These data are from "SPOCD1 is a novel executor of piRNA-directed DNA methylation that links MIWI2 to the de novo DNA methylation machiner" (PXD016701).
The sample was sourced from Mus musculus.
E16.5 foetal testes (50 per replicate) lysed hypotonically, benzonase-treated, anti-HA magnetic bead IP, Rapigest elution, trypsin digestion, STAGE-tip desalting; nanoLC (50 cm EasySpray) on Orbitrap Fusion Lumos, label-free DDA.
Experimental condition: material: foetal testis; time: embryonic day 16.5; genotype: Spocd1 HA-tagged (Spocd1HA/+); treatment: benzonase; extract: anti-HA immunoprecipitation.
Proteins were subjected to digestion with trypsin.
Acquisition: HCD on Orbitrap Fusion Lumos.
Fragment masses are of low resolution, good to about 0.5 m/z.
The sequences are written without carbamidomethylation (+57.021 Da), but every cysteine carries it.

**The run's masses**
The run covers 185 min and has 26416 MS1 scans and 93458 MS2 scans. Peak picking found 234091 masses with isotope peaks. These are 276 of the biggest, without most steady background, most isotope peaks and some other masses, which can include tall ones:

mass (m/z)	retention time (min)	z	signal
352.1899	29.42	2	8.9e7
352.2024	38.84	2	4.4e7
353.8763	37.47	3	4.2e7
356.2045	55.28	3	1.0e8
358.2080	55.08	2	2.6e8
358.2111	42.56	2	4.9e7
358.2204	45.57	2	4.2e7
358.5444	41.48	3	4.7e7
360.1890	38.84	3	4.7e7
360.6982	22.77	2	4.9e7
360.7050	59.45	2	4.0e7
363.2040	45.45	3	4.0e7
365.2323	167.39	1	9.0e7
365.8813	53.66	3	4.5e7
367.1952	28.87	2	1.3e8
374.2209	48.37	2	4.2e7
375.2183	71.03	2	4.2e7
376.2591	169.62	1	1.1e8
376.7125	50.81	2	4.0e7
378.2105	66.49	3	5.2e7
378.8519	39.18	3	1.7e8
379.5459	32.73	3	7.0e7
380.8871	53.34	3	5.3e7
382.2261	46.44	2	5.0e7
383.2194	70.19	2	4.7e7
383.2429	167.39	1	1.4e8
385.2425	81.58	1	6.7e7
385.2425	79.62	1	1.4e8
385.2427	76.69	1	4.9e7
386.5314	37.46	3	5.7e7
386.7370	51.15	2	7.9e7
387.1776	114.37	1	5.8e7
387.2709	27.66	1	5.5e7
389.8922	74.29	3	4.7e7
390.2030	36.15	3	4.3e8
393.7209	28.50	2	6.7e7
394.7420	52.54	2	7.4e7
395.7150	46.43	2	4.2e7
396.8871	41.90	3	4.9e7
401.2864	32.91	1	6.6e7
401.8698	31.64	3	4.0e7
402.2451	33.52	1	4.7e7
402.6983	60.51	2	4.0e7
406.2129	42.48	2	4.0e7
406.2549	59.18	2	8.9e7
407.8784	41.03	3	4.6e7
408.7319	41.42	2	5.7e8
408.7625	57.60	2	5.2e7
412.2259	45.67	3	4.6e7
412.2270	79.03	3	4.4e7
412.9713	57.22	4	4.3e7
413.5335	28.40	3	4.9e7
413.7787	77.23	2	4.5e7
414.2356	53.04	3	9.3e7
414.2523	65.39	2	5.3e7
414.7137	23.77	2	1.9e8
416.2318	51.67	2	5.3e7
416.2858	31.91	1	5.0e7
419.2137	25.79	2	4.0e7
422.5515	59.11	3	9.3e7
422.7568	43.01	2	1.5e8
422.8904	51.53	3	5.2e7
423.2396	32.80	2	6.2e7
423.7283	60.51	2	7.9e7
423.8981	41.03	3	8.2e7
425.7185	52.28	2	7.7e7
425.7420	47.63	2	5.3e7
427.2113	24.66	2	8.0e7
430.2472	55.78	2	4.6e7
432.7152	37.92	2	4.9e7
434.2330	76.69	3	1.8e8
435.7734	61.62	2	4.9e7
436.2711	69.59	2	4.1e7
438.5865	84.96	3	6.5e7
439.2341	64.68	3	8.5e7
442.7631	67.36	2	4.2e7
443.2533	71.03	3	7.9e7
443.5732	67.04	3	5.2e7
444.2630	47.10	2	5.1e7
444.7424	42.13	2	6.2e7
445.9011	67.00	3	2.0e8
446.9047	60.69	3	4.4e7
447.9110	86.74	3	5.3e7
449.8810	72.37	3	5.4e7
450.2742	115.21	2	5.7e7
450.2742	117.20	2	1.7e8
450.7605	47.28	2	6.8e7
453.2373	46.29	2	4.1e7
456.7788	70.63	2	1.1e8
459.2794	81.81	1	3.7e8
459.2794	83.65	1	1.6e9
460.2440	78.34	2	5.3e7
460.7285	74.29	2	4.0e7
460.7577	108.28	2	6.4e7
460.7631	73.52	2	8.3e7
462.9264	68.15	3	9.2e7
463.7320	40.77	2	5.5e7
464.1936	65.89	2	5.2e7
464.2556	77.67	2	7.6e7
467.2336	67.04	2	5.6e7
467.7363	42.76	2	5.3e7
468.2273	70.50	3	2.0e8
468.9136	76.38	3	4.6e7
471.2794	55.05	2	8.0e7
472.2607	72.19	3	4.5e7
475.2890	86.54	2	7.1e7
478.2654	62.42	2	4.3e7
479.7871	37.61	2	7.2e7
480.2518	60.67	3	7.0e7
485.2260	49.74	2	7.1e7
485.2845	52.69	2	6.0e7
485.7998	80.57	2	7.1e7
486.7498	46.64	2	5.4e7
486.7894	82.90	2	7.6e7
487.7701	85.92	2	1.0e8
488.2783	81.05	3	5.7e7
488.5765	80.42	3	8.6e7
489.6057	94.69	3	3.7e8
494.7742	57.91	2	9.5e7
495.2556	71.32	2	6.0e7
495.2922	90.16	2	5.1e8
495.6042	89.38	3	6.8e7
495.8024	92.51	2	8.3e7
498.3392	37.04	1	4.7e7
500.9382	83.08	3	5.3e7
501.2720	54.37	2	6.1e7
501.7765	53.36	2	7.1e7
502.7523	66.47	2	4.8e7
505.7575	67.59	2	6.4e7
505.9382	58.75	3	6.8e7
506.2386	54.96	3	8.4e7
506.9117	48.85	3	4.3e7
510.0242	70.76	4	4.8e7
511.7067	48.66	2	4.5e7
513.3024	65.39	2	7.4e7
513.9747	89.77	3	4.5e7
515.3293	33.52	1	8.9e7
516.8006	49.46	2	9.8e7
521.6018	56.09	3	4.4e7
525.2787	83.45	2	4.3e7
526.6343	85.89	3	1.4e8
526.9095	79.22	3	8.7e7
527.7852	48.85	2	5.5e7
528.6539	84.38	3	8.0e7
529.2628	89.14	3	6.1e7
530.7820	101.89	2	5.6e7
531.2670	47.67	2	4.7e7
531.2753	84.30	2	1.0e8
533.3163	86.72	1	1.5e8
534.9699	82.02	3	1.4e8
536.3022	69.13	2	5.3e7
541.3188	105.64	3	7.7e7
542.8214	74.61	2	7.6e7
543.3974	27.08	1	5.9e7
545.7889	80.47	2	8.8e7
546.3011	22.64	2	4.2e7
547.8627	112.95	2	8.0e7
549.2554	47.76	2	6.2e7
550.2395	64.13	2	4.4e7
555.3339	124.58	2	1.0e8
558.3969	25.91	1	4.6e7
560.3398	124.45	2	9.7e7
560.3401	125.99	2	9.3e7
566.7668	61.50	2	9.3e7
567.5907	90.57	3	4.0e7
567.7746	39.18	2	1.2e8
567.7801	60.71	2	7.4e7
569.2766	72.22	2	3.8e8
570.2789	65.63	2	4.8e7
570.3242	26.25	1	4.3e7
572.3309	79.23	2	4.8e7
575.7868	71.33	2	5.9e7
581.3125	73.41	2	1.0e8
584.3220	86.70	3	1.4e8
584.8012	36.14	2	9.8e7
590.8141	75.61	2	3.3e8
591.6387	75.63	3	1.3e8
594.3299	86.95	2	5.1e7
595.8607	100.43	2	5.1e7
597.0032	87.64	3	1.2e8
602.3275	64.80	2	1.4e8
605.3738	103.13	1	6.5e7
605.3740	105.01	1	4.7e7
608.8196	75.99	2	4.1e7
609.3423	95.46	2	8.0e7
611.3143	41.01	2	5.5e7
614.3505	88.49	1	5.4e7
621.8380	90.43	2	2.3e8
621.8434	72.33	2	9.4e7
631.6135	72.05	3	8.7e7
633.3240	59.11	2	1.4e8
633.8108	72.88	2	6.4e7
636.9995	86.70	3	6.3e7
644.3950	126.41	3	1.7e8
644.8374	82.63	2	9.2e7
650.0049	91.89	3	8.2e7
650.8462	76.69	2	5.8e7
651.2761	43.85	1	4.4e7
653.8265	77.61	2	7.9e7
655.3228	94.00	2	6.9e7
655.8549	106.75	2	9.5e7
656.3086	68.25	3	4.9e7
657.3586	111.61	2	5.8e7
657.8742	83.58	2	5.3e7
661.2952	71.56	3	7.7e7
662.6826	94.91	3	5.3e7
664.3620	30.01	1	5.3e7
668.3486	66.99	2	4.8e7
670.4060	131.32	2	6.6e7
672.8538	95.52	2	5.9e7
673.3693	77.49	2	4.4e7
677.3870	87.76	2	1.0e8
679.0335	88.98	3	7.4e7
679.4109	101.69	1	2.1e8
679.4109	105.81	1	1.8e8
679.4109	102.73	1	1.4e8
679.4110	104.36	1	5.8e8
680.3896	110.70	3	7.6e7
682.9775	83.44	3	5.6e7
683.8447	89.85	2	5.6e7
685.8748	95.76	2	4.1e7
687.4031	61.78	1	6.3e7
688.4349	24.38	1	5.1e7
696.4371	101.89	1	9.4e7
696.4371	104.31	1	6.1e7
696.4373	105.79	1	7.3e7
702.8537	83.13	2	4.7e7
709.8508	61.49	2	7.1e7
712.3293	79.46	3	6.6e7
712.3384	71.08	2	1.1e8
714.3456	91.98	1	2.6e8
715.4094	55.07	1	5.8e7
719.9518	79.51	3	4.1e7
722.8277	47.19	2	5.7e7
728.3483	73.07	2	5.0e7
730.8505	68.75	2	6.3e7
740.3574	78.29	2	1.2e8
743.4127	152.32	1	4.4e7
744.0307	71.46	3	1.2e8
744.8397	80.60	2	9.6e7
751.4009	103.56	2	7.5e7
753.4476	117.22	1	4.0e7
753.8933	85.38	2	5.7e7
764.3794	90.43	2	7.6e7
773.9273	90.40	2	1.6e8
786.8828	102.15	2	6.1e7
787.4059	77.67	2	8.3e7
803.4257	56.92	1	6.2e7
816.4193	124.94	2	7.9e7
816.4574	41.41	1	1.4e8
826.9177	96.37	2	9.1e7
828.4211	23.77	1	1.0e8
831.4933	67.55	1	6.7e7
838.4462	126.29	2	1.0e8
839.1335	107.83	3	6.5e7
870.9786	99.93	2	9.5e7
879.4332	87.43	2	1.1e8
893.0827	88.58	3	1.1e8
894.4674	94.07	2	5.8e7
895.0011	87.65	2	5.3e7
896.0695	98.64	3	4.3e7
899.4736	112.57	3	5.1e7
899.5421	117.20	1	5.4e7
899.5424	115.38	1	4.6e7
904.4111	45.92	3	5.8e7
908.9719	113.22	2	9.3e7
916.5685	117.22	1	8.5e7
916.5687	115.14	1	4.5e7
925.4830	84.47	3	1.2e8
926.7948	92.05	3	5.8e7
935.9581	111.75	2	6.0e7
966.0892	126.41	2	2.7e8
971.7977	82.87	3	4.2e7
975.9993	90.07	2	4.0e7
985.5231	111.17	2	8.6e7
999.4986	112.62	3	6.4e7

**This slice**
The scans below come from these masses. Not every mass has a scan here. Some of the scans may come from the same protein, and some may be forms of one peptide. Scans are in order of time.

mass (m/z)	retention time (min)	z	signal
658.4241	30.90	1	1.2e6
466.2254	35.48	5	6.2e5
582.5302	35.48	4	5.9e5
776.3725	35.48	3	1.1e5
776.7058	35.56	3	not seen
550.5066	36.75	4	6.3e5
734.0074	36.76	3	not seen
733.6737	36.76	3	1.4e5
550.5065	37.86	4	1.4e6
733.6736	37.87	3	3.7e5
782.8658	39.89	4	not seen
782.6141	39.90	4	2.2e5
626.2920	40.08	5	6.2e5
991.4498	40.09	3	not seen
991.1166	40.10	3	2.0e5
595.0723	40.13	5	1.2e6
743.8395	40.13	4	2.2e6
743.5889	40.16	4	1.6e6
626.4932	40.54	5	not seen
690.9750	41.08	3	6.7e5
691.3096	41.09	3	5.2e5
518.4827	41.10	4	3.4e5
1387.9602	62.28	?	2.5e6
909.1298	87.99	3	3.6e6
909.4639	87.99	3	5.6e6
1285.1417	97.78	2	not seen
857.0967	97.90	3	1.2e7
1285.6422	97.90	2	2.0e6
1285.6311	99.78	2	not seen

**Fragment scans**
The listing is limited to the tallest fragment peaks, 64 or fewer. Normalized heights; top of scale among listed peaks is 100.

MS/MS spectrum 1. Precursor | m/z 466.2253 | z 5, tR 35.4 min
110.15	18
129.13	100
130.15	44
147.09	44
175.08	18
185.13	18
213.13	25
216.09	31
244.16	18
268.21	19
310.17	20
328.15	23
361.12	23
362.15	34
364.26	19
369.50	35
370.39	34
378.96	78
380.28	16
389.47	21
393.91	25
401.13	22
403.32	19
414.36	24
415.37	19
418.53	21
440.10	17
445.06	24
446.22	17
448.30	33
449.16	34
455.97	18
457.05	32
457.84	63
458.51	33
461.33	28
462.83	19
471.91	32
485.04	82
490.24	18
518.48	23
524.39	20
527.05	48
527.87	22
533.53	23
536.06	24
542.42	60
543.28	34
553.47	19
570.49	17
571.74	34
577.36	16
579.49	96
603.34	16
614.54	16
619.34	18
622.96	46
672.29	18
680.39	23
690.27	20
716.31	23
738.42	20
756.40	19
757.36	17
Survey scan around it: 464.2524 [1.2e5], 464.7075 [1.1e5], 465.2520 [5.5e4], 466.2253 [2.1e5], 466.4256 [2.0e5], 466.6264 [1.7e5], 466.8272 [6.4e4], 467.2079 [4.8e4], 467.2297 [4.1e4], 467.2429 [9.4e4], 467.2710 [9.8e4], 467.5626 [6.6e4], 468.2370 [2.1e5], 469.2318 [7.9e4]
Annotated peaks: 147.09 [y1], 362.15 [y3], 490.24 [y5], 619.34 [y6], 690.27 [y7], 471.91 [y9(2+)], 536.06 [y10(2+)], 579.49 [y11(2+)], 622.96 [y12(2+)], 680.39 [y13(2+)], 756.40 [b6], 378.96 [b6(2+)], 485.04 [b8(2+)], 542.42 [b9(2+)], 129.13 [y1-H2O], 268.21 [b2-NH3], 364.26 [b3-H2O], 570.49 [b15(3+) or y11-H2O(2+)], 110.15 [imm. H]
ID: KRPWTSPDDSSQDHAEGASKK
Match confidence: very strong, 99%
Protein: SPOC domain-containing protein 1 (Spocd1, B1ASB6)

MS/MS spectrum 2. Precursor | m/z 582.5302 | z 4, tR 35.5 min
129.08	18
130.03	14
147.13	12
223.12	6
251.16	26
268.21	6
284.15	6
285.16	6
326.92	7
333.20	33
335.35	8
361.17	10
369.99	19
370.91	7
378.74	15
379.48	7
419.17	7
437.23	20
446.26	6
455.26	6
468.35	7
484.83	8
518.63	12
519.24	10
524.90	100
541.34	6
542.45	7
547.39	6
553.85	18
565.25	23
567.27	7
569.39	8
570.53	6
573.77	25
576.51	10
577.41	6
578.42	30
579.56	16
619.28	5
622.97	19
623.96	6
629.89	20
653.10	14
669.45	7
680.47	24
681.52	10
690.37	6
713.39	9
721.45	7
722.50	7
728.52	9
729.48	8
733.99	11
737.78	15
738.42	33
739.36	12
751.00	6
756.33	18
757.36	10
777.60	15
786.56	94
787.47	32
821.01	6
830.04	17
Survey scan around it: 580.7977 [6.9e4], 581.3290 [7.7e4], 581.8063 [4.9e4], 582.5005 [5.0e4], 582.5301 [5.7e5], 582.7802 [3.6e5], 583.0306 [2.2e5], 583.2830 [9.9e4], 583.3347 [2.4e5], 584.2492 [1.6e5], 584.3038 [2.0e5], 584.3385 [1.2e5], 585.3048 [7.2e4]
Same neutral mass as scan 1, at another charge and at about the same time. The peaks in common include that scan's b6(2+), b8(2+), b9(2+), y1, y6, y7, y12(2+) and y13(2+).
Annotated peaks: 147.13 [y1], 619.28 [y6], 690.37 [y7], 622.97 [y12(2+)], 680.47 [y13(2+)], 737.78 [y14(2+)], 786.56 [y15(2+)], 524.90 [y15(3+)], 830.04 [y16(2+)], 553.85 [y16(3+)], 733.99 [y20(3+)], 669.45 [b5], 335.35 [b5(2+)], 756.33 [b6], 378.74 [b6(2+)], 484.83 [b8(2+)], 542.45 [b9(2+)], 751.00 [b13(2+)], 129.08 [y1-H2O], 268.21 [b2-NH3], 578.42 [prec-H2O(4+)], 757.36 [b6+i]
ID: KRPWTSPDDSSQDHAEGASKK
Match confidence: very strong, 99%
Protein: SPOC domain-containing protein 1 (Spocd1, B1ASB6)

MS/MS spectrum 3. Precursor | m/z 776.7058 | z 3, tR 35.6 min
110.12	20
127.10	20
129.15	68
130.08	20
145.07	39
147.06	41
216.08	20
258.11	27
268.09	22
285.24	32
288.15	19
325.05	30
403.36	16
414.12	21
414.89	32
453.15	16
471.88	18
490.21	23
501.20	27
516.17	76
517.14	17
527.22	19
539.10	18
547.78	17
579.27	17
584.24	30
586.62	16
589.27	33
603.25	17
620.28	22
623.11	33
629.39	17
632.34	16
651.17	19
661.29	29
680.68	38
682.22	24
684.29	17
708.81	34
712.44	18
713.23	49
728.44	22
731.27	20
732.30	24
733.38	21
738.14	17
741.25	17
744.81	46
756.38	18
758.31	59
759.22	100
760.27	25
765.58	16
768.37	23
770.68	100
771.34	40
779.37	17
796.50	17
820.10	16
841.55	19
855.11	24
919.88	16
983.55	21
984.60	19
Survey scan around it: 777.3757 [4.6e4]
Annotated peaks: 147.06 [y1], 490.21 [y5], 471.88 [y9(2+)], 579.27 [y11(2+)], 623.11 [y12(2+)], 680.68 [y13(2+)], 738.14 [y14(2+)], 285.24 [b2], 756.38 [b6], 629.39 [b11(2+)], 855.11 [b15(2+)], 919.88 [b16(2+)], 983.55 [b18(2+)], 129.15 [y1-H2O], 268.09 [b2-NH3], 770.68 [prec-H2O(3+)], 110.12 [imm. H]
ID: KRPWTSPDDSSQDHAEGASKK as its M+1 isotope
Match confidence: very strong, 99%
Protein: SPOC domain-containing protein 1 (Spocd1, B1ASB6)

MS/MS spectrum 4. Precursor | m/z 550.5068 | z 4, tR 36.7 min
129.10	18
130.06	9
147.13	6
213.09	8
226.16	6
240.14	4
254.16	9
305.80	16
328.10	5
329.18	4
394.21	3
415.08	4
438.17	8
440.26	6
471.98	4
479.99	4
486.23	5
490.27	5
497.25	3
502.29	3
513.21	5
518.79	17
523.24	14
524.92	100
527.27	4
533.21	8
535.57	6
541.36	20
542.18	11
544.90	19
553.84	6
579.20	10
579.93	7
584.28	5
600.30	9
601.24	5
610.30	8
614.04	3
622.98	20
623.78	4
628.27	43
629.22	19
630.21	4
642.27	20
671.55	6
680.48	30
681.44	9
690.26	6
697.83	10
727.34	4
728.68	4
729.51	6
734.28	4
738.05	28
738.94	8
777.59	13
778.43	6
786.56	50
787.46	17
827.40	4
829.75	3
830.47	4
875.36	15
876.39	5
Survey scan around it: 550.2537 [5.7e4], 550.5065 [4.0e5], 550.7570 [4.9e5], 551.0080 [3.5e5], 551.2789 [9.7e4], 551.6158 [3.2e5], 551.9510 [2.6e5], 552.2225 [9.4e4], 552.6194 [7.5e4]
Compared with scan 1, the neutral mass is about 128.09 Da lighter. Recurring here: that scan's y1, y5, y7, y11(2+), y12(2+) and y13(2+). Moved by the same mass: scan 1's b6 to 628.27 (b5 here).
Annotated peaks: 147.13 [y1], 490.27 [y5], 690.26 [y7], 827.40 [y8], 579.20 [y11(2+)], 622.98 [y12(2+)], 680.48 [y13(2+)], 738.05 [y14(2+)], 786.56 [y15(2+)], 524.92 [y15(3+)], 254.16 [b2], 440.26 [b3], 541.36 [b4], 628.27 [b5], 777.59 [y15-H2O(2+)], 523.24 [b4-H2O], 610.30 [b5-H2O], 226.16 [a2], 600.30 [a5], 129.10 [a1 or y1-H2O]
ID: RPWTSPDDSSQDHAEGASKK
Match confidence: very strong, 99%
Protein: SPOC domain-containing protein 1 (Spocd1, B1ASB6)

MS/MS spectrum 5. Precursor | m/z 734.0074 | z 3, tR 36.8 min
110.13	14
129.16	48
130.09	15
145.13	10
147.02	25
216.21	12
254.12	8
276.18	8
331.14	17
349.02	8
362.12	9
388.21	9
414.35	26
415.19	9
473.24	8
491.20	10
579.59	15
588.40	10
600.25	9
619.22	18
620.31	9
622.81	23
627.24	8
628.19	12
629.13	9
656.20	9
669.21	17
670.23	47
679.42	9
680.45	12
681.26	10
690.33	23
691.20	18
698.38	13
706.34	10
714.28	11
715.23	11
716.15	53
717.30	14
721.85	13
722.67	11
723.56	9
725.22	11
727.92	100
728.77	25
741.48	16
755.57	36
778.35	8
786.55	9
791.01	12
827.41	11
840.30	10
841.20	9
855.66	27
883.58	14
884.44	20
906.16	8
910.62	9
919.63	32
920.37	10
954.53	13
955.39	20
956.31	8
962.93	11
Annotated peaks: 147.02 [y1], 362.12 [y3], 619.22 [y6], 690.33 [y7], 827.41 [y8], 414.35 [y8(2+)], 579.59 [y11(2+)], 622.81 [y12(2+)], 680.45 [y13(2+)], 786.55 [y15(2+)], 254.12 [b2], 628.19 [b5], 725.22 [b6], 840.30 [b7], 955.39 [b8], 755.57 [b13(2+)], 791.01 [b14(2+)], 855.66 [b15(2+)], 919.63 [b17(2+)], 962.93 [b18(2+)], 473.24 [y5-NH3], 129.16 [a1], 727.92 [prec-H2O(3+)], 110.13 [imm. H], 620.31 [y6+i], 956.31 [b8+i]
ID: RPWTSPDDSSQDHAEGASKK as its M+1 isotope
Match confidence: very strong, 98%
Protein: SPOC domain-containing protein 1 (Spocd1, B1ASB6)

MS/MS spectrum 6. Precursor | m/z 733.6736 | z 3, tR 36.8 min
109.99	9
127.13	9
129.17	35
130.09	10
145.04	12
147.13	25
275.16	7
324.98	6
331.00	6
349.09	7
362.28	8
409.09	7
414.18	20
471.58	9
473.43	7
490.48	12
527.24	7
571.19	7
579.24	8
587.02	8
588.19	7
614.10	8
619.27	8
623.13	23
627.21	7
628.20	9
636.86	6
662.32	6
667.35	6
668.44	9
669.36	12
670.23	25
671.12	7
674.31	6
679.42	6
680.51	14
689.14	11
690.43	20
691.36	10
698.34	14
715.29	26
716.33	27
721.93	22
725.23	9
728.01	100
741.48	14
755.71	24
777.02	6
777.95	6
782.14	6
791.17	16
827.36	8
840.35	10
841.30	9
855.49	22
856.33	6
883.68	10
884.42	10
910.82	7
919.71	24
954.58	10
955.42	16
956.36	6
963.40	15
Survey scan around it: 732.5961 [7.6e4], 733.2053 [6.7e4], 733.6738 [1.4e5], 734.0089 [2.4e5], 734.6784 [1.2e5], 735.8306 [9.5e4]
The same neutral mass as scan 4, at another charge and at about the same time. The peaks in common include that scan's b5, y1, y5, y7, y8, y11(2+), y12(2+) and y13(2+).
Annotated peaks: 147.13 [y1], 275.16 [y2], 362.28 [y3], 490.48 [y5], 619.27 [y6], 690.43 [y7], 827.36 [y8], 579.24 [y11(2+)], 623.13 [y12(2+)], 680.51 [y13(2+)], 628.20 [b5], 725.23 [b6], 840.35 [b7], 955.42 [b8], 755.71 [b13(2+)], 791.17 [b14(2+)], 855.49 [b15(2+)], 919.71 [b17(2+)], 963.40 [b18(2+)], 129.17 [a1 or y1-H2O], 728.01 [prec-H2O(3+)], 109.99 [imm. H], 691.36 [y7+i], 956.36 [b8+i]
ID: RPWTSPDDSSQDHAEGASKK
Match confidence: very strong, 99%
Protein: SPOC domain-containing protein 1 (Spocd1, B1ASB6)

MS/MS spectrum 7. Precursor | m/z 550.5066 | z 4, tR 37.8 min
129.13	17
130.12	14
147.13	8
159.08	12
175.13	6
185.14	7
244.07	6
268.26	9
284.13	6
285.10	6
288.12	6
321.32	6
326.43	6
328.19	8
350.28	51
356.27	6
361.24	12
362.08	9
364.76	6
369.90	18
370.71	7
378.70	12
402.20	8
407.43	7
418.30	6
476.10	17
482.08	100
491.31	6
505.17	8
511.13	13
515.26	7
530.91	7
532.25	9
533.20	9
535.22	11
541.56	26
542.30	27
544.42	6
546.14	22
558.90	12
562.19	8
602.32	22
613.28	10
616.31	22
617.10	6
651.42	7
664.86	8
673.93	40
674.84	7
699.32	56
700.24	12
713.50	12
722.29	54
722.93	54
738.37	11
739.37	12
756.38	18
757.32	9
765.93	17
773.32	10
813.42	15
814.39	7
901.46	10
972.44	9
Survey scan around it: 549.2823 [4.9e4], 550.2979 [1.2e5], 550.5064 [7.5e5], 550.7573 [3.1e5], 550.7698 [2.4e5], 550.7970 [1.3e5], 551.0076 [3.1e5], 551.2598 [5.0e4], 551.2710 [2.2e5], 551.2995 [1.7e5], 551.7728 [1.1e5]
Compared with scan 1, the neutral mass is about 128.09 Da lighter. Recurring here: scan 1's b6, b6(2+), b9(2+) and y1. Shifted by that mass, divided by the ion's charge: that scan's y6 to 491.31 (y5 here), y7 to 562.19 (y6 here), y11(2+) to 515.26 (y10(2+) here), y12(2+) to 558.90 (y11(2+) here), y13(2+) to 616.31 (y12(2+) here).
Annotated peaks: 147.13 [y1], 491.31 [y5], 562.19 [y6], 699.32 [y7], 350.28 [y7(2+)], 515.26 [y10(2+)], 558.90 [y11(2+)], 616.31 [y12(2+)], 673.93 [y13(2+)], 722.29 [y14(2+)], 482.08 [y14(3+)], 765.93 [y15(2+)], 511.13 [y15(3+)], 285.10 [b2], 756.38 [b6], 378.70 [b6(2+)], 542.30 [b9(2+)], 129.13 [y1-H2O], 288.12 [y3-NH3], 664.86 [y13-H2O(2+)], 713.50 [y14-H2O(2+)], 268.26 [b2-NH3], 651.42 [b5-H2O], 738.37 [b6-H2O], 739.37 [b6-NH3], 546.14 [prec-H2O(4+)], 159.08 [imm. W], 700.24 [y7+i], 757.32 [b6+i]
ID: KRPWTSPDDSSQDHAEGASK
Match confidence: very strong, 99%
Protein: SPOC domain-containing protein 1 (Spocd1, B1ASB6)

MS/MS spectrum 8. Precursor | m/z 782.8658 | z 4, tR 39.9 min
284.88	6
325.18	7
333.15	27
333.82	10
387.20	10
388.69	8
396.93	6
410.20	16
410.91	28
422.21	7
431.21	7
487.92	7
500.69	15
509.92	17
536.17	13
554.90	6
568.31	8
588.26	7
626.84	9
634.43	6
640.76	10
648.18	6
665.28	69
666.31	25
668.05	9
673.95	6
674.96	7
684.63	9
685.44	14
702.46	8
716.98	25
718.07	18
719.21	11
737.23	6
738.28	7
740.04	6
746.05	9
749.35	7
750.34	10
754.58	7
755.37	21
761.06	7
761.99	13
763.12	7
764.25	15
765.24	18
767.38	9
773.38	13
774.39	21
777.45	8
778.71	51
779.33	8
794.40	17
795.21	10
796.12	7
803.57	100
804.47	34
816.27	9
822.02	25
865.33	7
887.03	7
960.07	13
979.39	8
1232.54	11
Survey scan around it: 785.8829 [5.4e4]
Annotated peaks: 431.21 [y3], 568.31 [y4], 665.28 [y5], 794.40 [y6], 865.33 [y7], 979.39 [y8], 554.90 [y9(2+)], 761.99 [y13(2+)], 410.20 [b3], 410.91 [b7(2+)], 509.92 [b9(2+)], 702.46 [b12(2+)], 746.05 [b13(2+)], 803.57 [b14(2+)], 536.17 [b14(3+)], 960.07 [b17(2+)], 1232.54 [b22(2+)], 822.02 [b22(3+)], 648.18 [y5-NH3], 333.15 [y5(2+) or b6-H2O(2+)], 666.31 [y5+i], 795.21 [y6+i]
ID: RRPTTAHPTPCQSDPSETENAEPHQQR as its M+1 isotope
Match confidence: very strong, 99%
Protein: SPOC domain-containing protein 1 (Spocd1, B1ASB6)

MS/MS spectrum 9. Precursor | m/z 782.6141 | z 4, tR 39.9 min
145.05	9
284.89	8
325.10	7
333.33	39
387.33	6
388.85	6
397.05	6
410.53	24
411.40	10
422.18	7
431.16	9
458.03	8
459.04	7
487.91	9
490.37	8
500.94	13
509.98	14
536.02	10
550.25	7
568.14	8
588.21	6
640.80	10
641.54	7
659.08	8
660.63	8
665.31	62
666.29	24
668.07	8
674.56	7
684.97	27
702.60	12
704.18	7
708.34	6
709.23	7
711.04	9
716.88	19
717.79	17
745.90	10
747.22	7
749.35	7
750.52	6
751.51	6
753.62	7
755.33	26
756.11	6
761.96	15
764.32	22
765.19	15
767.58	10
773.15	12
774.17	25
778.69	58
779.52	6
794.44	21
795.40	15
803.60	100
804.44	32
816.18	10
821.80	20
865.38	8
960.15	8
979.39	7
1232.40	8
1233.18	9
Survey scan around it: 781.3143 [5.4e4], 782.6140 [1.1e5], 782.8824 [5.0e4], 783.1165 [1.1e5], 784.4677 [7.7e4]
Annotated peaks: 431.16 [y3], 568.14 [y4], 284.89 [y4(2+)], 665.31 [y5], 333.33 [y5(2+)], 794.44 [y6], 865.38 [y7], 979.39 [y8], 490.37 [y8(2+)], 761.96 [y13(2+)], 509.98 [b9(2+)], 702.60 [b12(2+)], 745.90 [b13(2+)], 803.60 [b14(2+)], 536.02 [b14(3+)], 960.15 [b17(2+)], 755.33 [b20(3+)], 1232.40 [b22(2+)], 821.80 [b22(3+)], 550.25 [y4-H2O], 410.53 [b3 or b7(2+)], 666.29 [y5+i]
ID: RRPTTAHPTPCQSDPSETENAEPHQQR
Match confidence: very strong, 99%
Protein: SPOC domain-containing protein 1 (Spocd1, B1ASB6)

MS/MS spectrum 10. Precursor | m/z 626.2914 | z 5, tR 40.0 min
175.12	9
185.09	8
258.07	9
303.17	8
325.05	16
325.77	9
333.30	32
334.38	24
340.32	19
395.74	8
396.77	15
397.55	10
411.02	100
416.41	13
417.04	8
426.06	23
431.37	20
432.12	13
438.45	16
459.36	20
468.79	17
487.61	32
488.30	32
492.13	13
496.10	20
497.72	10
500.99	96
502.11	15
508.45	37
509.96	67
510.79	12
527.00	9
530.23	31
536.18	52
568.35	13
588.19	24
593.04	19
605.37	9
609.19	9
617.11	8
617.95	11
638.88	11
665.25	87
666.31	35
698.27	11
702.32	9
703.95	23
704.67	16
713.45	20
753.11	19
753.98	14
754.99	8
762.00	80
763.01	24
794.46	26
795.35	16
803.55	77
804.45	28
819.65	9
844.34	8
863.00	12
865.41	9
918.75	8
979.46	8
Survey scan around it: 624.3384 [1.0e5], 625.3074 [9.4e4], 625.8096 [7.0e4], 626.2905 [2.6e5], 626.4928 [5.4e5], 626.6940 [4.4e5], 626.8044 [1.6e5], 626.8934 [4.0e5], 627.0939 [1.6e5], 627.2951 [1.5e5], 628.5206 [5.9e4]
Same neutral mass as scan 9, at another charge and at about the same time. Recurring here: scan 9's b14(3+), y3, y4, y5, y6, y7, y8 and y13(2+).
Annotated peaks: 175.12 [y1], 303.17 [y2], 431.37 [y3], 568.35 [y4], 665.25 [y5], 794.46 [y6], 865.41 [y7], 979.46 [y8], 605.37 [y10(2+)], 713.45 [y12(2+)], 762.00 [y13(2+)], 508.45 [y13(3+)], 819.65 [y14(2+)], 863.00 [y15(2+)], 411.02 [b7(2+)], 459.36 [b8(2+)], 509.96 [b9(2+)], 803.55 [b14(2+)], 536.18 [b14(3+)], 666.31 [y5+i], 795.35 [y6+i]
ID: RRPTTAHPTPCQSDPSETENAEPHQQR
Match confidence: very strong, 99%
Protein: SPOC domain-containing protein 1 (Spocd1, B1ASB6)

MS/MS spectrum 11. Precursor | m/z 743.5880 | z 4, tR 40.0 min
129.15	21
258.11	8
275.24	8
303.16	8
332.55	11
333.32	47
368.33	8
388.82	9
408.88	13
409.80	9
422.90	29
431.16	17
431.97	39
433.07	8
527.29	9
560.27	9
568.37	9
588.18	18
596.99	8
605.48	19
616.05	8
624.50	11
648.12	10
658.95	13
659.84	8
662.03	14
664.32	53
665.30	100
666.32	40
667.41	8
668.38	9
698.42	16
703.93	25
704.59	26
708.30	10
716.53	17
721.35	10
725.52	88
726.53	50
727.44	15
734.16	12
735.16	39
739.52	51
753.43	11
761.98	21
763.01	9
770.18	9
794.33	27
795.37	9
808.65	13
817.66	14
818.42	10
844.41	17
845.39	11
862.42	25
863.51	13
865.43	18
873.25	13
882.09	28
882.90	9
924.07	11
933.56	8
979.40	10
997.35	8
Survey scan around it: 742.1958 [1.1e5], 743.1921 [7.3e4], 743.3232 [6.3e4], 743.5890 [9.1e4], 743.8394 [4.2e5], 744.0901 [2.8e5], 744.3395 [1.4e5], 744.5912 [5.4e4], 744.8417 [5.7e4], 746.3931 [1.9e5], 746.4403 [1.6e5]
Relative to scan 10, this peptide measures about 156.10 Da lighter. Shared peaks include that scan's y3, y4, y5, y6, y7, y8, y10(2+) and y13(2+). Shifted by that mass, divided by the ion's charge: that scan's b9(2+) to 431.97 (b8(2+) here), b14(2+) to 725.52 (b13(2+) here).
Annotated peaks: 303.16 [y2], 431.16 [y3], 568.37 [y4], 665.30 [y5], 333.32 [y5(2+)], 794.33 [y6], 865.43 [y7], 979.40 [y8], 605.48 [y10(2+)], 761.98 [y13(2+)], 527.29 [b5], 664.32 [b6], 862.42 [b8], 431.97 [b8(2+)], 560.27 [b10(2+)], 624.50 [b11(2+)], 725.52 [b13(2+)], 817.66 [b15(2+)], 882.09 [b16(2+)], 844.41 [b8-H2O], 129.15 [a1], 666.32 [y5+i], 795.37 [y6+i], 863.51 [b8+i]
ID: RPTTAHPTPCQSDPSETENAEPHQQR
Match confidence: very strong, 99%
Protein: SPOC domain-containing protein 1 (Spocd1, B1ASB6)

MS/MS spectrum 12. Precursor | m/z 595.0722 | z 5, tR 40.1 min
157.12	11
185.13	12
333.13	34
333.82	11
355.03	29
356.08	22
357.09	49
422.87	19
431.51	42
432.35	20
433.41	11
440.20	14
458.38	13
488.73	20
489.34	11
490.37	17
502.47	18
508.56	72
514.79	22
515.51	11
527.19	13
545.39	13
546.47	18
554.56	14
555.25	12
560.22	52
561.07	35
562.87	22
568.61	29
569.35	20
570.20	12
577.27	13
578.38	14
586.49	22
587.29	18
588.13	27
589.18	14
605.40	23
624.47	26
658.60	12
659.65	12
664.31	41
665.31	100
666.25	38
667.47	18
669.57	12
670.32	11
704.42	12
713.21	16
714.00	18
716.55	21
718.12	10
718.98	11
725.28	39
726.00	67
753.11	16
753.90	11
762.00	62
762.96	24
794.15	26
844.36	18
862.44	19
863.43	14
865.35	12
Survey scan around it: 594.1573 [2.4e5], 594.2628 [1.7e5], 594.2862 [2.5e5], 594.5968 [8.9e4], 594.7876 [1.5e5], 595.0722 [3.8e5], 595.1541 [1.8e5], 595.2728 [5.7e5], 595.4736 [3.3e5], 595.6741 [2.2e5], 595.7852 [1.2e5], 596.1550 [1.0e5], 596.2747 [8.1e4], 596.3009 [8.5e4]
The same neutral mass as scan 11, at another charge and at about the same time. The peaks in common include that scan's b8, b10(2+), b11(2+), b13(2+), y5, y7, y10(2+) and y13(2+).
Annotated peaks: 665.31 [y5], 865.35 [y7], 490.37 [y8(2+)], 605.40 [y10(2+)], 762.00 [y13(2+)], 508.56 [y13(3+)], 355.03 [b3], 527.19 [b5], 664.31 [b6], 862.44 [b8], 560.22 [b10(2+)], 624.47 [b11(2+)], 725.28 [b13(2+)], 157.12 [y1-H2O], 844.36 [b8-H2O], 333.13 [y5(2+) or b6(2+)], 431.51 [b8(2+) or y3], 666.25 [y5+i]
ID: RPTTAHPTPCQSDPSETENAEPHQQR
Match confidence: very strong, 99%
Protein: SPOC domain-containing protein 1 (Spocd1, B1ASB6)

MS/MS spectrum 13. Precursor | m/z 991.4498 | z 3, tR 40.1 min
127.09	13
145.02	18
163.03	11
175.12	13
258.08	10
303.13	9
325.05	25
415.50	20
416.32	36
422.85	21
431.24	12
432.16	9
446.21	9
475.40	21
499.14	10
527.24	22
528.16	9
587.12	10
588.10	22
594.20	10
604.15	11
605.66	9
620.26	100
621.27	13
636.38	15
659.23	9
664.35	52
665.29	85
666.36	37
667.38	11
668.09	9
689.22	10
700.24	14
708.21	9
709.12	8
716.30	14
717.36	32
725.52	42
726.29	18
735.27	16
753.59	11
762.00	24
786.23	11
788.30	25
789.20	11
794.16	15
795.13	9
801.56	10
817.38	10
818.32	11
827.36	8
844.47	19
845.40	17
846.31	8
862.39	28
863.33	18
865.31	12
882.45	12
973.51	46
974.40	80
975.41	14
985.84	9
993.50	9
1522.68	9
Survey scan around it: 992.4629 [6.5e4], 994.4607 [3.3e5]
Annotated peaks: 175.12 [y1], 303.13 [y2], 431.24 [y3], 665.29 [y5], 794.16 [y6], 865.31 [y7], 1522.68 [y13], 762.00 [y13(2+)], 527.24 [b5], 664.35 [b6], 862.39 [b8], 668.09 [b12(2+)], 725.52 [b13(2+)], 817.38 [b15(2+)], 844.47 [b8-H2O], 716.30 [b13-H2O(2+)], 528.16 [b5+i], 666.36 [y5+i], 795.13 [y6+i], 863.33 [b8+i]
ID: RPTTAHPTPCQSDPSETENAEPHQQR as its M+1 isotope
Match confidence: very strong, 99%
Protein: SPOC domain-containing protein 1 (Spocd1, B1ASB6)

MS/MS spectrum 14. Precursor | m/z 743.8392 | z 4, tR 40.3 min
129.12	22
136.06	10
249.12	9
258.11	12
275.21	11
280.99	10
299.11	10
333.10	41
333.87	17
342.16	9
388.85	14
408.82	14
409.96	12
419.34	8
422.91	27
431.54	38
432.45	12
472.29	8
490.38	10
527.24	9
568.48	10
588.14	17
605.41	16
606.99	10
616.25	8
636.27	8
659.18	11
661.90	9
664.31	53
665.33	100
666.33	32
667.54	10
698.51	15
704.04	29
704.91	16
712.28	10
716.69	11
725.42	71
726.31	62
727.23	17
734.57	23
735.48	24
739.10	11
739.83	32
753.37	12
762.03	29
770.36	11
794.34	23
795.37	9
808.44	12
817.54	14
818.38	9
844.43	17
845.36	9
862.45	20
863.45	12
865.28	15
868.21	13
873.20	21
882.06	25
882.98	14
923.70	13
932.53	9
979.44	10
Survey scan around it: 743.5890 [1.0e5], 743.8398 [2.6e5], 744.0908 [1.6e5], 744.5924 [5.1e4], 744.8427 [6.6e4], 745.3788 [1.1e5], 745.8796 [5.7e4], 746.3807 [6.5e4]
Annotated peaks: 665.33 [y5], 794.34 [y6], 865.28 [y7], 979.44 [y8], 490.38 [y8(2+)], 605.41 [y10(2+)], 762.03 [y13(2+)], 527.24 [b5], 664.31 [b6], 862.45 [b8], 431.54 [b8(2+)], 725.42 [b13(2+)], 817.54 [b15(2+)], 882.06 [b16(2+)], 932.53 [b17(2+)], 844.43 [b8-H2O], 129.12 [a1], 333.10 [y5(2+) or b6(2+)], 739.10 [prec-H2O(4+)], 666.33 [y5+i], 795.37 [y6+i], 863.45 [b8+i]
ID: RPTTAHPTPCQSDPSETENAEPHQQR as its M+1 isotope
Match confidence: very strong, 99%
Protein: SPOC domain-containing protein 1 (Spocd1, B1ASB6)

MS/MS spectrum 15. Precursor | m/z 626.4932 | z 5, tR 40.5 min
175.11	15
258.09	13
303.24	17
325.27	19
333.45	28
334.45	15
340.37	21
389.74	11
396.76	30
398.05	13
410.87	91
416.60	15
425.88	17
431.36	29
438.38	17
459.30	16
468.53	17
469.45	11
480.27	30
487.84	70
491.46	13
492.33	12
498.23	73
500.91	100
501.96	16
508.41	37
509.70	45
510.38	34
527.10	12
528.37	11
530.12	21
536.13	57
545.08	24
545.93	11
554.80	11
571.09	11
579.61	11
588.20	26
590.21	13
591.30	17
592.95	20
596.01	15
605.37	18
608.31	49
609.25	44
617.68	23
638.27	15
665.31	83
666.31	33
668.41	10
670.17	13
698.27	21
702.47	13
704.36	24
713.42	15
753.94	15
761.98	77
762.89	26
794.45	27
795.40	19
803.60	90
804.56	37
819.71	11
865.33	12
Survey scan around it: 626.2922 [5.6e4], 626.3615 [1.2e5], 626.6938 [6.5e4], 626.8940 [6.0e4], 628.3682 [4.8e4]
Annotated peaks: 175.11 [y1], 303.24 [y2], 431.36 [y3], 665.31 [y5], 794.45 [y6], 865.33 [y7], 761.98 [y13(2+)], 508.41 [y13(3+)], 819.71 [y14(2+)], 410.87 [b7(2+)], 459.30 [b8(2+)], 509.70 [b9(2+)], 702.47 [b12(2+)], 803.60 [b14(2+)], 536.13 [b14(3+)], 666.31 [y5+i]
ID: RRPTTAHPTPCQSDPSETENAEPHQQR as its M+1 isotope
Match confidence: very strong, 99%
Protein: SPOC domain-containing protein 1 (Spocd1, B1ASB6)

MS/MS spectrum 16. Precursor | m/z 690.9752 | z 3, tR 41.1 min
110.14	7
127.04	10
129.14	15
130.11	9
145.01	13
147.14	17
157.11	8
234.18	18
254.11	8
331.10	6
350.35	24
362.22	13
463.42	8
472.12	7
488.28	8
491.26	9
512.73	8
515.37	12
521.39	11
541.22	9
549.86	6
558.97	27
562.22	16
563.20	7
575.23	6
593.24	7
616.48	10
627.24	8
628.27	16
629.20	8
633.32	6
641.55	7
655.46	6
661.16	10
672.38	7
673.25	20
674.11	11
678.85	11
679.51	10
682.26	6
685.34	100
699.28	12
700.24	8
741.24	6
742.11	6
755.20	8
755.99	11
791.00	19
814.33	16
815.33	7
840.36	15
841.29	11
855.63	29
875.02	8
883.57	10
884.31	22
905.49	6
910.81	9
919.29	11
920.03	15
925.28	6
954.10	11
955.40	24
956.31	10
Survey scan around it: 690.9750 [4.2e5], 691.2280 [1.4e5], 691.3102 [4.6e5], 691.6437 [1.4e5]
Compared with scan 7, the neutral mass is about 128.09 Da lighter. Recurring here: scan 7's y1, y5, y6, y7, y7(2+), y10(2+), y11(2+) and y12(2+). Shifted by that mass: that scan's b6 to 628.27 (b5 here).
Annotated peaks: 147.14 [y1], 234.18 [y2], 362.22 [y4], 491.26 [y5], 562.22 [y6], 699.28 [y7], 350.35 [y7(2+)], 814.33 [y8], 515.37 [y10(2+)], 558.97 [y11(2+)], 616.48 [y12(2+)], 254.11 [b2], 541.22 [b4], 628.27 [b5], 840.36 [b7], 955.40 [b8], 755.20 [b13(2+)], 791.00 [b14(2+)], 855.63 [b15(2+)], 884.31 [b16(2+)], 919.29 [b17(2+)], 682.26 [y7-NH3], 549.86 [y11-H2O(2+)], 512.73 [b9-H2O(2+)], 875.02 [b16-H2O(2+)], 954.10 [b18-H2O(2+)], 129.14 [a1 or y1-H2O], 685.34 [prec-H2O(3+)], 110.14 [imm. H], 563.20 [y6+i], 815.33 [y8+i], 956.31 [b8+i]
ID: RPWTSPDDSSQDHAEGASK
Match confidence: very strong, 99%
Protein: SPOC domain-containing protein 1 (Spocd1, B1ASB6)

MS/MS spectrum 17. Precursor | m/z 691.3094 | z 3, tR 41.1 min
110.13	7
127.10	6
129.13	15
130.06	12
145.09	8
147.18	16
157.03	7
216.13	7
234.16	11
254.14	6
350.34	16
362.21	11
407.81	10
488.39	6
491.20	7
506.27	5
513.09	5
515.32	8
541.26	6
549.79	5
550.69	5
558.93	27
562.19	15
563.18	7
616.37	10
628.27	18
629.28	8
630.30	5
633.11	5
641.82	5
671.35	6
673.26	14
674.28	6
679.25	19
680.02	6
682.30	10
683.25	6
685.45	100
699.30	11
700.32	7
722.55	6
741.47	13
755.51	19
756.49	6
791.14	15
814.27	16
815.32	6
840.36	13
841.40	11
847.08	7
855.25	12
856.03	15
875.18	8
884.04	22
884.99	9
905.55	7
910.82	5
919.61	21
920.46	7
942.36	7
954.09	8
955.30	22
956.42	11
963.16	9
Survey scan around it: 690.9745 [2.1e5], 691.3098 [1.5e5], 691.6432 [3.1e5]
Annotated peaks: 147.18 [y1], 234.16 [y2], 362.21 [y4], 491.20 [y5], 562.19 [y6], 699.30 [y7], 350.34 [y7(2+)], 814.27 [y8], 407.81 [y8(2+)], 942.36 [y9], 515.32 [y10(2+)], 558.93 [y11(2+)], 616.37 [y12(2+)], 722.55 [y14(2+)], 254.14 [b2], 541.26 [b4], 628.27 [b5], 840.36 [b7], 955.30 [b8], 755.51 [b13(2+)], 791.14 [b14(2+)], 855.25 [b15(2+)], 884.04 [b16(2+)], 919.61 [b17(2+)], 963.16 [b18(2+)], 216.13 [y2-H2O], 682.30 [y7-NH3], 954.09 [b18-H2O(2+)], 129.13 [a1 or y1-H2O], 110.13 [imm. H], 563.18 [y6+i], 700.32 [y7+i], 815.32 [y8+i], 956.42 [b8+i]
ID: RPWTSPDDSSQDHAEGASK as its M+1 isotope
Match confidence: very strong, 99%
Protein: SPOC domain-containing protein 1 (Spocd1, B1ASB6)

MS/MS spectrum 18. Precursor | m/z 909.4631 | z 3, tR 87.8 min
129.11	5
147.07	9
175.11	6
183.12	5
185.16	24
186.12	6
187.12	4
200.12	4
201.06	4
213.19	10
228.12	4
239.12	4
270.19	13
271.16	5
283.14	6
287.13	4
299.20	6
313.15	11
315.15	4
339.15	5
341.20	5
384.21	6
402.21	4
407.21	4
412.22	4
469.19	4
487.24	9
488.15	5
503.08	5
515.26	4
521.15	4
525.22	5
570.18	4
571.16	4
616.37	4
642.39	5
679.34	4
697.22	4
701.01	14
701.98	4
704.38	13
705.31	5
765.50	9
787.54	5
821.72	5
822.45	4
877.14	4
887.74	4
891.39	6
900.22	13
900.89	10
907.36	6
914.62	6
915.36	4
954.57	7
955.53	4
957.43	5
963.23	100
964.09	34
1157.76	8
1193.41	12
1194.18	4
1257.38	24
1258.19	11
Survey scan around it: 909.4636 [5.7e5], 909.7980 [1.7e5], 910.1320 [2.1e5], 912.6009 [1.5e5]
Annotated peaks: 175.11 [y1], 402.21 [y3], 704.38 [y6], 701.01 [y12(2+)], 765.50 [y13(2+)], 963.23 [y17(2+)], 1157.76 [y21(2+)], 1193.41 [y22(2+)], 1257.38 [y24(2+)], 213.19 [b2], 270.19 [b3], 341.20 [b4], 412.22 [b5], 185.16 [a2], 313.15 [y2-H2O or a4], 705.31 [y6+i]
ID: LVGAASSSQPGQIEPLEELDTNSARR as its M+1 isotope
Match confidence: very strong, 99%
Protein: SPOC domain-containing protein 1 (Spocd1, B1ASB6)

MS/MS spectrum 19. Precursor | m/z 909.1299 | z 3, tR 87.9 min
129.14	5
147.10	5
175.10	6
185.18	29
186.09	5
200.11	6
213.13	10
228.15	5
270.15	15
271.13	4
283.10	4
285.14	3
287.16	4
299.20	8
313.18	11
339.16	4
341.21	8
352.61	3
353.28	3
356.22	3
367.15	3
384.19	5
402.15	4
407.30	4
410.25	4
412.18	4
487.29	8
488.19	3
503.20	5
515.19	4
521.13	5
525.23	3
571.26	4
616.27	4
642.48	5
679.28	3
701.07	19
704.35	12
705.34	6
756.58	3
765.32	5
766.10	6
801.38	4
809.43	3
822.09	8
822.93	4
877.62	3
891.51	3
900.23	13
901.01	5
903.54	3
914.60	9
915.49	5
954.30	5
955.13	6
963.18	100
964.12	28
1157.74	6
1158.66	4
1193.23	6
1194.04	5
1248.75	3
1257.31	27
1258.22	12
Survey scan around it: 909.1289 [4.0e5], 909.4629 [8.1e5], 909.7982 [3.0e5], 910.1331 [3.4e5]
Annotated peaks: 175.10 [y1], 402.15 [y3], 704.35 [y6], 410.25 [y7(2+)], 701.07 [y12(2+)], 765.32 [y13(2+)], 822.09 [y14(2+)], 914.60 [y16(2+)], 963.18 [y17(2+)], 1157.74 [y21(2+)], 1193.23 [y22(2+)], 1257.31 [y24(2+)], 213.13 [b2], 270.15 [b3], 341.21 [b4], 412.18 [b5], 185.18 [a2], 313.18 [y2-H2O or a4], 705.34 [y6+i]
ID: LVGAASSSQPGQIEPLEELDTNSARR
Match confidence: very strong, 99%
Protein: SPOC domain-containing protein 1 (Spocd1, B1ASB6)

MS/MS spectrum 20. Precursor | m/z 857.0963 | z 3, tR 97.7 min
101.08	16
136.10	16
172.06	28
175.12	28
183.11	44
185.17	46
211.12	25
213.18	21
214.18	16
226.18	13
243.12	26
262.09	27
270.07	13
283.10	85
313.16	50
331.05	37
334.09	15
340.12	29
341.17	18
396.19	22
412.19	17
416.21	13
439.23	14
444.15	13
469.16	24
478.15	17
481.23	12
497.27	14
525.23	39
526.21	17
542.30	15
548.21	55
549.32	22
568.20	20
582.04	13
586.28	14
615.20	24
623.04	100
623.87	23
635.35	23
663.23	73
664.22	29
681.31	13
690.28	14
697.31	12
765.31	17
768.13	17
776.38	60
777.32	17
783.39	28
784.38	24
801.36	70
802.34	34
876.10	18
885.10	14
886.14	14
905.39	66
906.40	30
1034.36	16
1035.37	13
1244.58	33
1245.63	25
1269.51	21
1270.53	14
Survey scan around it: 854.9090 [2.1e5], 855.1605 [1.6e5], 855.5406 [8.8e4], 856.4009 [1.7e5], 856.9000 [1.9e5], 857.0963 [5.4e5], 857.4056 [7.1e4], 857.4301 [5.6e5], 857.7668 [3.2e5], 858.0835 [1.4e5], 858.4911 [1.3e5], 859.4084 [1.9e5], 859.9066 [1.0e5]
Compared with scan 19, the neutral mass is about 156.10 Da lighter. Shared peaks include scan 19's b2, b3, b5 and y1. Moved by the same mass, divided by the ion's charge: scan 19's y6 to 548.21 (y5 here), y12(2+) to 623.04 (y11(2+) here), y17(2+) to 885.10 (y16(2+) here).
Annotated peaks: 175.12 [y1], 548.21 [y5], 663.23 [y6], 776.38 [y7], 905.39 [y8], 1034.36 [y9], 1244.58 [y11], 623.04 [y11(2+)], 885.10 [y16(2+)], 213.18 [b2], 270.07 [b3], 412.19 [b5], 586.28 [b7], 801.36 [b9], 542.30 [b12(2+)], 481.23 [b6-H2O], 568.20 [b7-H2O], 783.39 [b9-H2O], 185.17 [a2], 313.16 [a4], 549.32 [y5+i], 664.22 [y6+i], 777.32 [y7+i], 802.34 [b9+i], 906.40 [y8+i], 1035.37 [y9+i], 1245.63 [y11+i]
ID: LVGAASSSQPGQIEPLEELDTNSAR
Match confidence: very strong, 99%
Protein: SPOC domain-containing protein 1 (Spocd1, B1ASB6)

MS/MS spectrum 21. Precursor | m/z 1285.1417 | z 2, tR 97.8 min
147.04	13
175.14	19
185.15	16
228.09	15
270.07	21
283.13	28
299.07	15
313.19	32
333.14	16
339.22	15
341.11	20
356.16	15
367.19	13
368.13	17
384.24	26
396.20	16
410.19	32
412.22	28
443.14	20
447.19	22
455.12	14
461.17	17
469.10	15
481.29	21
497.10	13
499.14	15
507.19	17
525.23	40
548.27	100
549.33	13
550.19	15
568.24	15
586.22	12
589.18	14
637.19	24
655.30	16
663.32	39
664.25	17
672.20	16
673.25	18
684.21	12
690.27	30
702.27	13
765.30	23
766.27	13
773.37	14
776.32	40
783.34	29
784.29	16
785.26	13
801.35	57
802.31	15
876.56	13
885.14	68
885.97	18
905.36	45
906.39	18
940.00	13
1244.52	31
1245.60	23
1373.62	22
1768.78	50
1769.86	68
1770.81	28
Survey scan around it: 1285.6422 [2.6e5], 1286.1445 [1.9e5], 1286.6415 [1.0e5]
Same neutral mass as scan 20, at another charge and at about the same time. Shared peaks include scan 20's b9, y1, y5, y6, y7, y8, y11 and y16(2+).
Annotated peaks: 175.14 [y1], 333.14 [y3], 447.19 [y4], 548.27 [y5], 663.32 [y6], 776.32 [y7], 905.36 [y8], 1244.52 [y11], 1373.62 [y12], 1768.78 [y16], 885.14 [y16(2+)], 270.07 [b3], 341.11 [b4], 412.22 [b5], 499.14 [b6], 586.22 [b7], 673.25 [b8], 801.35 [b9], 228.09 [y2-H2O], 940.00 [y17-H2O(2+)], 481.29 [b6-H2O], 568.24 [b7-H2O], 655.30 [b8-H2O], 783.34 [b9-H2O], 185.15 [a2], 313.19 [a4], 384.24 [a5], 773.37 [a9], 549.33 [y5+i], 664.25 [y6+i], 802.31 [b9+i], 906.39 [y8+i], 1245.60 [y11+i]
ID: LVGAASSSQPGQIEPLEELDTNSAR
Match confidence: very strong, 99%
Protein: SPOC domain-containing protein 1 (Spocd1, B1ASB6)

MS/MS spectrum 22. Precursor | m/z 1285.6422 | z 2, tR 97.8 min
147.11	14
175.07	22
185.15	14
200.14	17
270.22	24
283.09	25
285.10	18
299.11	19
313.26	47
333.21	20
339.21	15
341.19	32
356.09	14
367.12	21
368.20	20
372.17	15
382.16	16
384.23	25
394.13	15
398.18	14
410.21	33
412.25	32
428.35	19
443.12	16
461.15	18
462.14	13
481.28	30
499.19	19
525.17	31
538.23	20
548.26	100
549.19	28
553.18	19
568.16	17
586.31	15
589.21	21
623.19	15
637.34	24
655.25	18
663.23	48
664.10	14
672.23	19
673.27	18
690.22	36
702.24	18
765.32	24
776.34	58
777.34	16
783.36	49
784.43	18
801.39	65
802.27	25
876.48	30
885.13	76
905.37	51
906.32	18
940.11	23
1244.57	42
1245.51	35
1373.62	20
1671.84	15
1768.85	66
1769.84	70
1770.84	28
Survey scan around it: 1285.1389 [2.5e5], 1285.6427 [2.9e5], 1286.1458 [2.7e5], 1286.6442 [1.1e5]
Annotated peaks: 175.07 [y1], 333.21 [y3], 548.26 [y5], 663.23 [y6], 776.34 [y7], 905.37 [y8], 1244.57 [y11], 1373.62 [y12], 1671.84 [y15], 1768.85 [y16], 885.13 [y16(2+)], 270.22 [b3], 341.19 [b4], 412.25 [b5], 499.19 [b6], 586.31 [b7], 801.39 [b9], 940.11 [y17-H2O(2+)], 394.13 [b5-H2O], 481.28 [b6-H2O], 568.16 [b7-H2O], 655.25 [b8-H2O], 783.36 [b9-H2O], 185.15 [a2], 313.26 [a4], 384.23 [a5], 549.19 [y5+i], 664.10 [y6+i], 777.34 [y7+i], 802.27 [b9+i], 906.32 [y8+i], 1245.51 [y11+i], 1769.84 [y16+i]
ID: LVGAASSSQPGQIEPLEELDTNSAR as its M+1 isotope
Match confidence: very strong, 99%
Protein: SPOC domain-containing protein 1 (Spocd1, B1ASB6)

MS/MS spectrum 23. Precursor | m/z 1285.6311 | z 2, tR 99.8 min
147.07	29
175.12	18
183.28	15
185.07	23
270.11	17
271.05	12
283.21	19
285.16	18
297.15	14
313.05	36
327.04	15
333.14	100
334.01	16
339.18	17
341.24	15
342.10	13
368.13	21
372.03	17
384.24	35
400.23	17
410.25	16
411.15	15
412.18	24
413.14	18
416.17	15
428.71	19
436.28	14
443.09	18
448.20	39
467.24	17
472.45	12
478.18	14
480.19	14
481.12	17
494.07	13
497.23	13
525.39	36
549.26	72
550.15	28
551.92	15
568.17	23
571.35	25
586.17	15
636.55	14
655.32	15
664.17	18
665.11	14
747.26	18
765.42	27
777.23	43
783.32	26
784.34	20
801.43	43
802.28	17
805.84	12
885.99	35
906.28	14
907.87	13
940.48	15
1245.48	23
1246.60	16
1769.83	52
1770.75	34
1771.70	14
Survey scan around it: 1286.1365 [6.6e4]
Relative to scan 21, this peptide measures about 0.98 Da heavier. The peaks in common include scan 21's b3, b4, b5, b7, b9, y1 and y3.
Annotated peaks: 175.12 [y1], 333.14 [y3], 448.20 [y4], 549.26 [y5], 664.17 [y6], 777.23 [y7], 906.28 [y8], 1245.48 [y11], 1769.83 [y16], 270.11 [b3], 341.24 [b4], 412.18 [b5], 586.17 [b7], 801.43 [b9], 655.32 [b8-H2O], 783.32 [b9-H2O], 185.07 [a2], 384.24 [a5], 550.15 [y5+i], 802.28 [b9+i], 1246.60 [y11+i], 1770.75 [y16+i]
ID: LVGAASSSQPGQIEPLEELDTN(deam)SAR
Match confidence: very strong, 98%
Protein: SPOC domain-containing protein 1 (Spocd1, B1ASB6)

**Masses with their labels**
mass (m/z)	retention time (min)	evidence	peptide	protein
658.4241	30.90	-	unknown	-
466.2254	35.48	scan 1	KRPWTSPDDSSQDHAEGASKK	Spocd1
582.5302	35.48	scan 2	KRPWTSPDDSSQDHAEGASKK	Spocd1
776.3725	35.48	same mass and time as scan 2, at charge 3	KRPWTSPDDSSQDHAEGASKK	Spocd1
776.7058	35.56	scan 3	KRPWTSPDDSSQDHAEGASKK as its M+1 isotope	Spocd1
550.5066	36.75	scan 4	RPWTSPDDSSQDHAEGASKK	Spocd1
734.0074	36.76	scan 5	RPWTSPDDSSQDHAEGASKK as its M+1 isotope	Spocd1
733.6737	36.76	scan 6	RPWTSPDDSSQDHAEGASKK	Spocd1
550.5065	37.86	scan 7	KRPWTSPDDSSQDHAEGASK	Spocd1
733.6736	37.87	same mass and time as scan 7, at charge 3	KRPWTSPDDSSQDHAEGASK	Spocd1
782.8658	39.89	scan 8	RRPTTAHPTPCQSDPSETENAEPHQQR as its M+1 isotope	Spocd1
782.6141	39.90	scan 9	RRPTTAHPTPCQSDPSETENAEPHQQR	Spocd1
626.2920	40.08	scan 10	RRPTTAHPTPCQSDPSETENAEPHQQR	Spocd1
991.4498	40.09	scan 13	RPTTAHPTPCQSDPSETENAEPHQQR as its M+1 isotope	Spocd1
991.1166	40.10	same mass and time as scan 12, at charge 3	RPTTAHPTPCQSDPSETENAEPHQQR	Spocd1
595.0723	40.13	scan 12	RPTTAHPTPCQSDPSETENAEPHQQR	Spocd1
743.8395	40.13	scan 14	RPTTAHPTPCQSDPSETENAEPHQQR as its M+1 isotope	Spocd1
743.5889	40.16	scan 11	RPTTAHPTPCQSDPSETENAEPHQQR	Spocd1
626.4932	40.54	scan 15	RRPTTAHPTPCQSDPSETENAEPHQQR as its M+1 isotope	Spocd1
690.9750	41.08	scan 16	RPWTSPDDSSQDHAEGASK	Spocd1
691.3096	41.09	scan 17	RPWTSPDDSSQDHAEGASK as its M+1 isotope	Spocd1
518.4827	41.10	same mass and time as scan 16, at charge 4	RPWTSPDDSSQDHAEGASK	Spocd1
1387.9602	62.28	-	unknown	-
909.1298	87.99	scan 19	LVGAASSSQPGQIEPLEELDTNSARR	Spocd1
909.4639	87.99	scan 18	LVGAASSSQPGQIEPLEELDTNSARR as its M+1 isotope	Spocd1
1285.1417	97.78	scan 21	LVGAASSSQPGQIEPLEELDTNSAR	Spocd1
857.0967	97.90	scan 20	LVGAASSSQPGQIEPLEELDTNSAR	Spocd1
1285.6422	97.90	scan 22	LVGAASSSQPGQIEPLEELDTNSAR as its M+1 isotope	Spocd1
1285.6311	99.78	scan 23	LVGAASSSQPGQIEPLEELDTN(deam)SAR	Spocd1

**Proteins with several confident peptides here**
- Scans 1, 2, 3, 4, 5, 6, 7, 8, 9, 10, 11, 12, 13, 14, 15, 16, 17, 18, 19, 20, 21, 22 and 23: 8 peptides of SPOC domain-containing protein 1 (Spocd1, B1ASB6). These scans cover residues 294-314, 341-366 and 368-394 of its 1015 residues.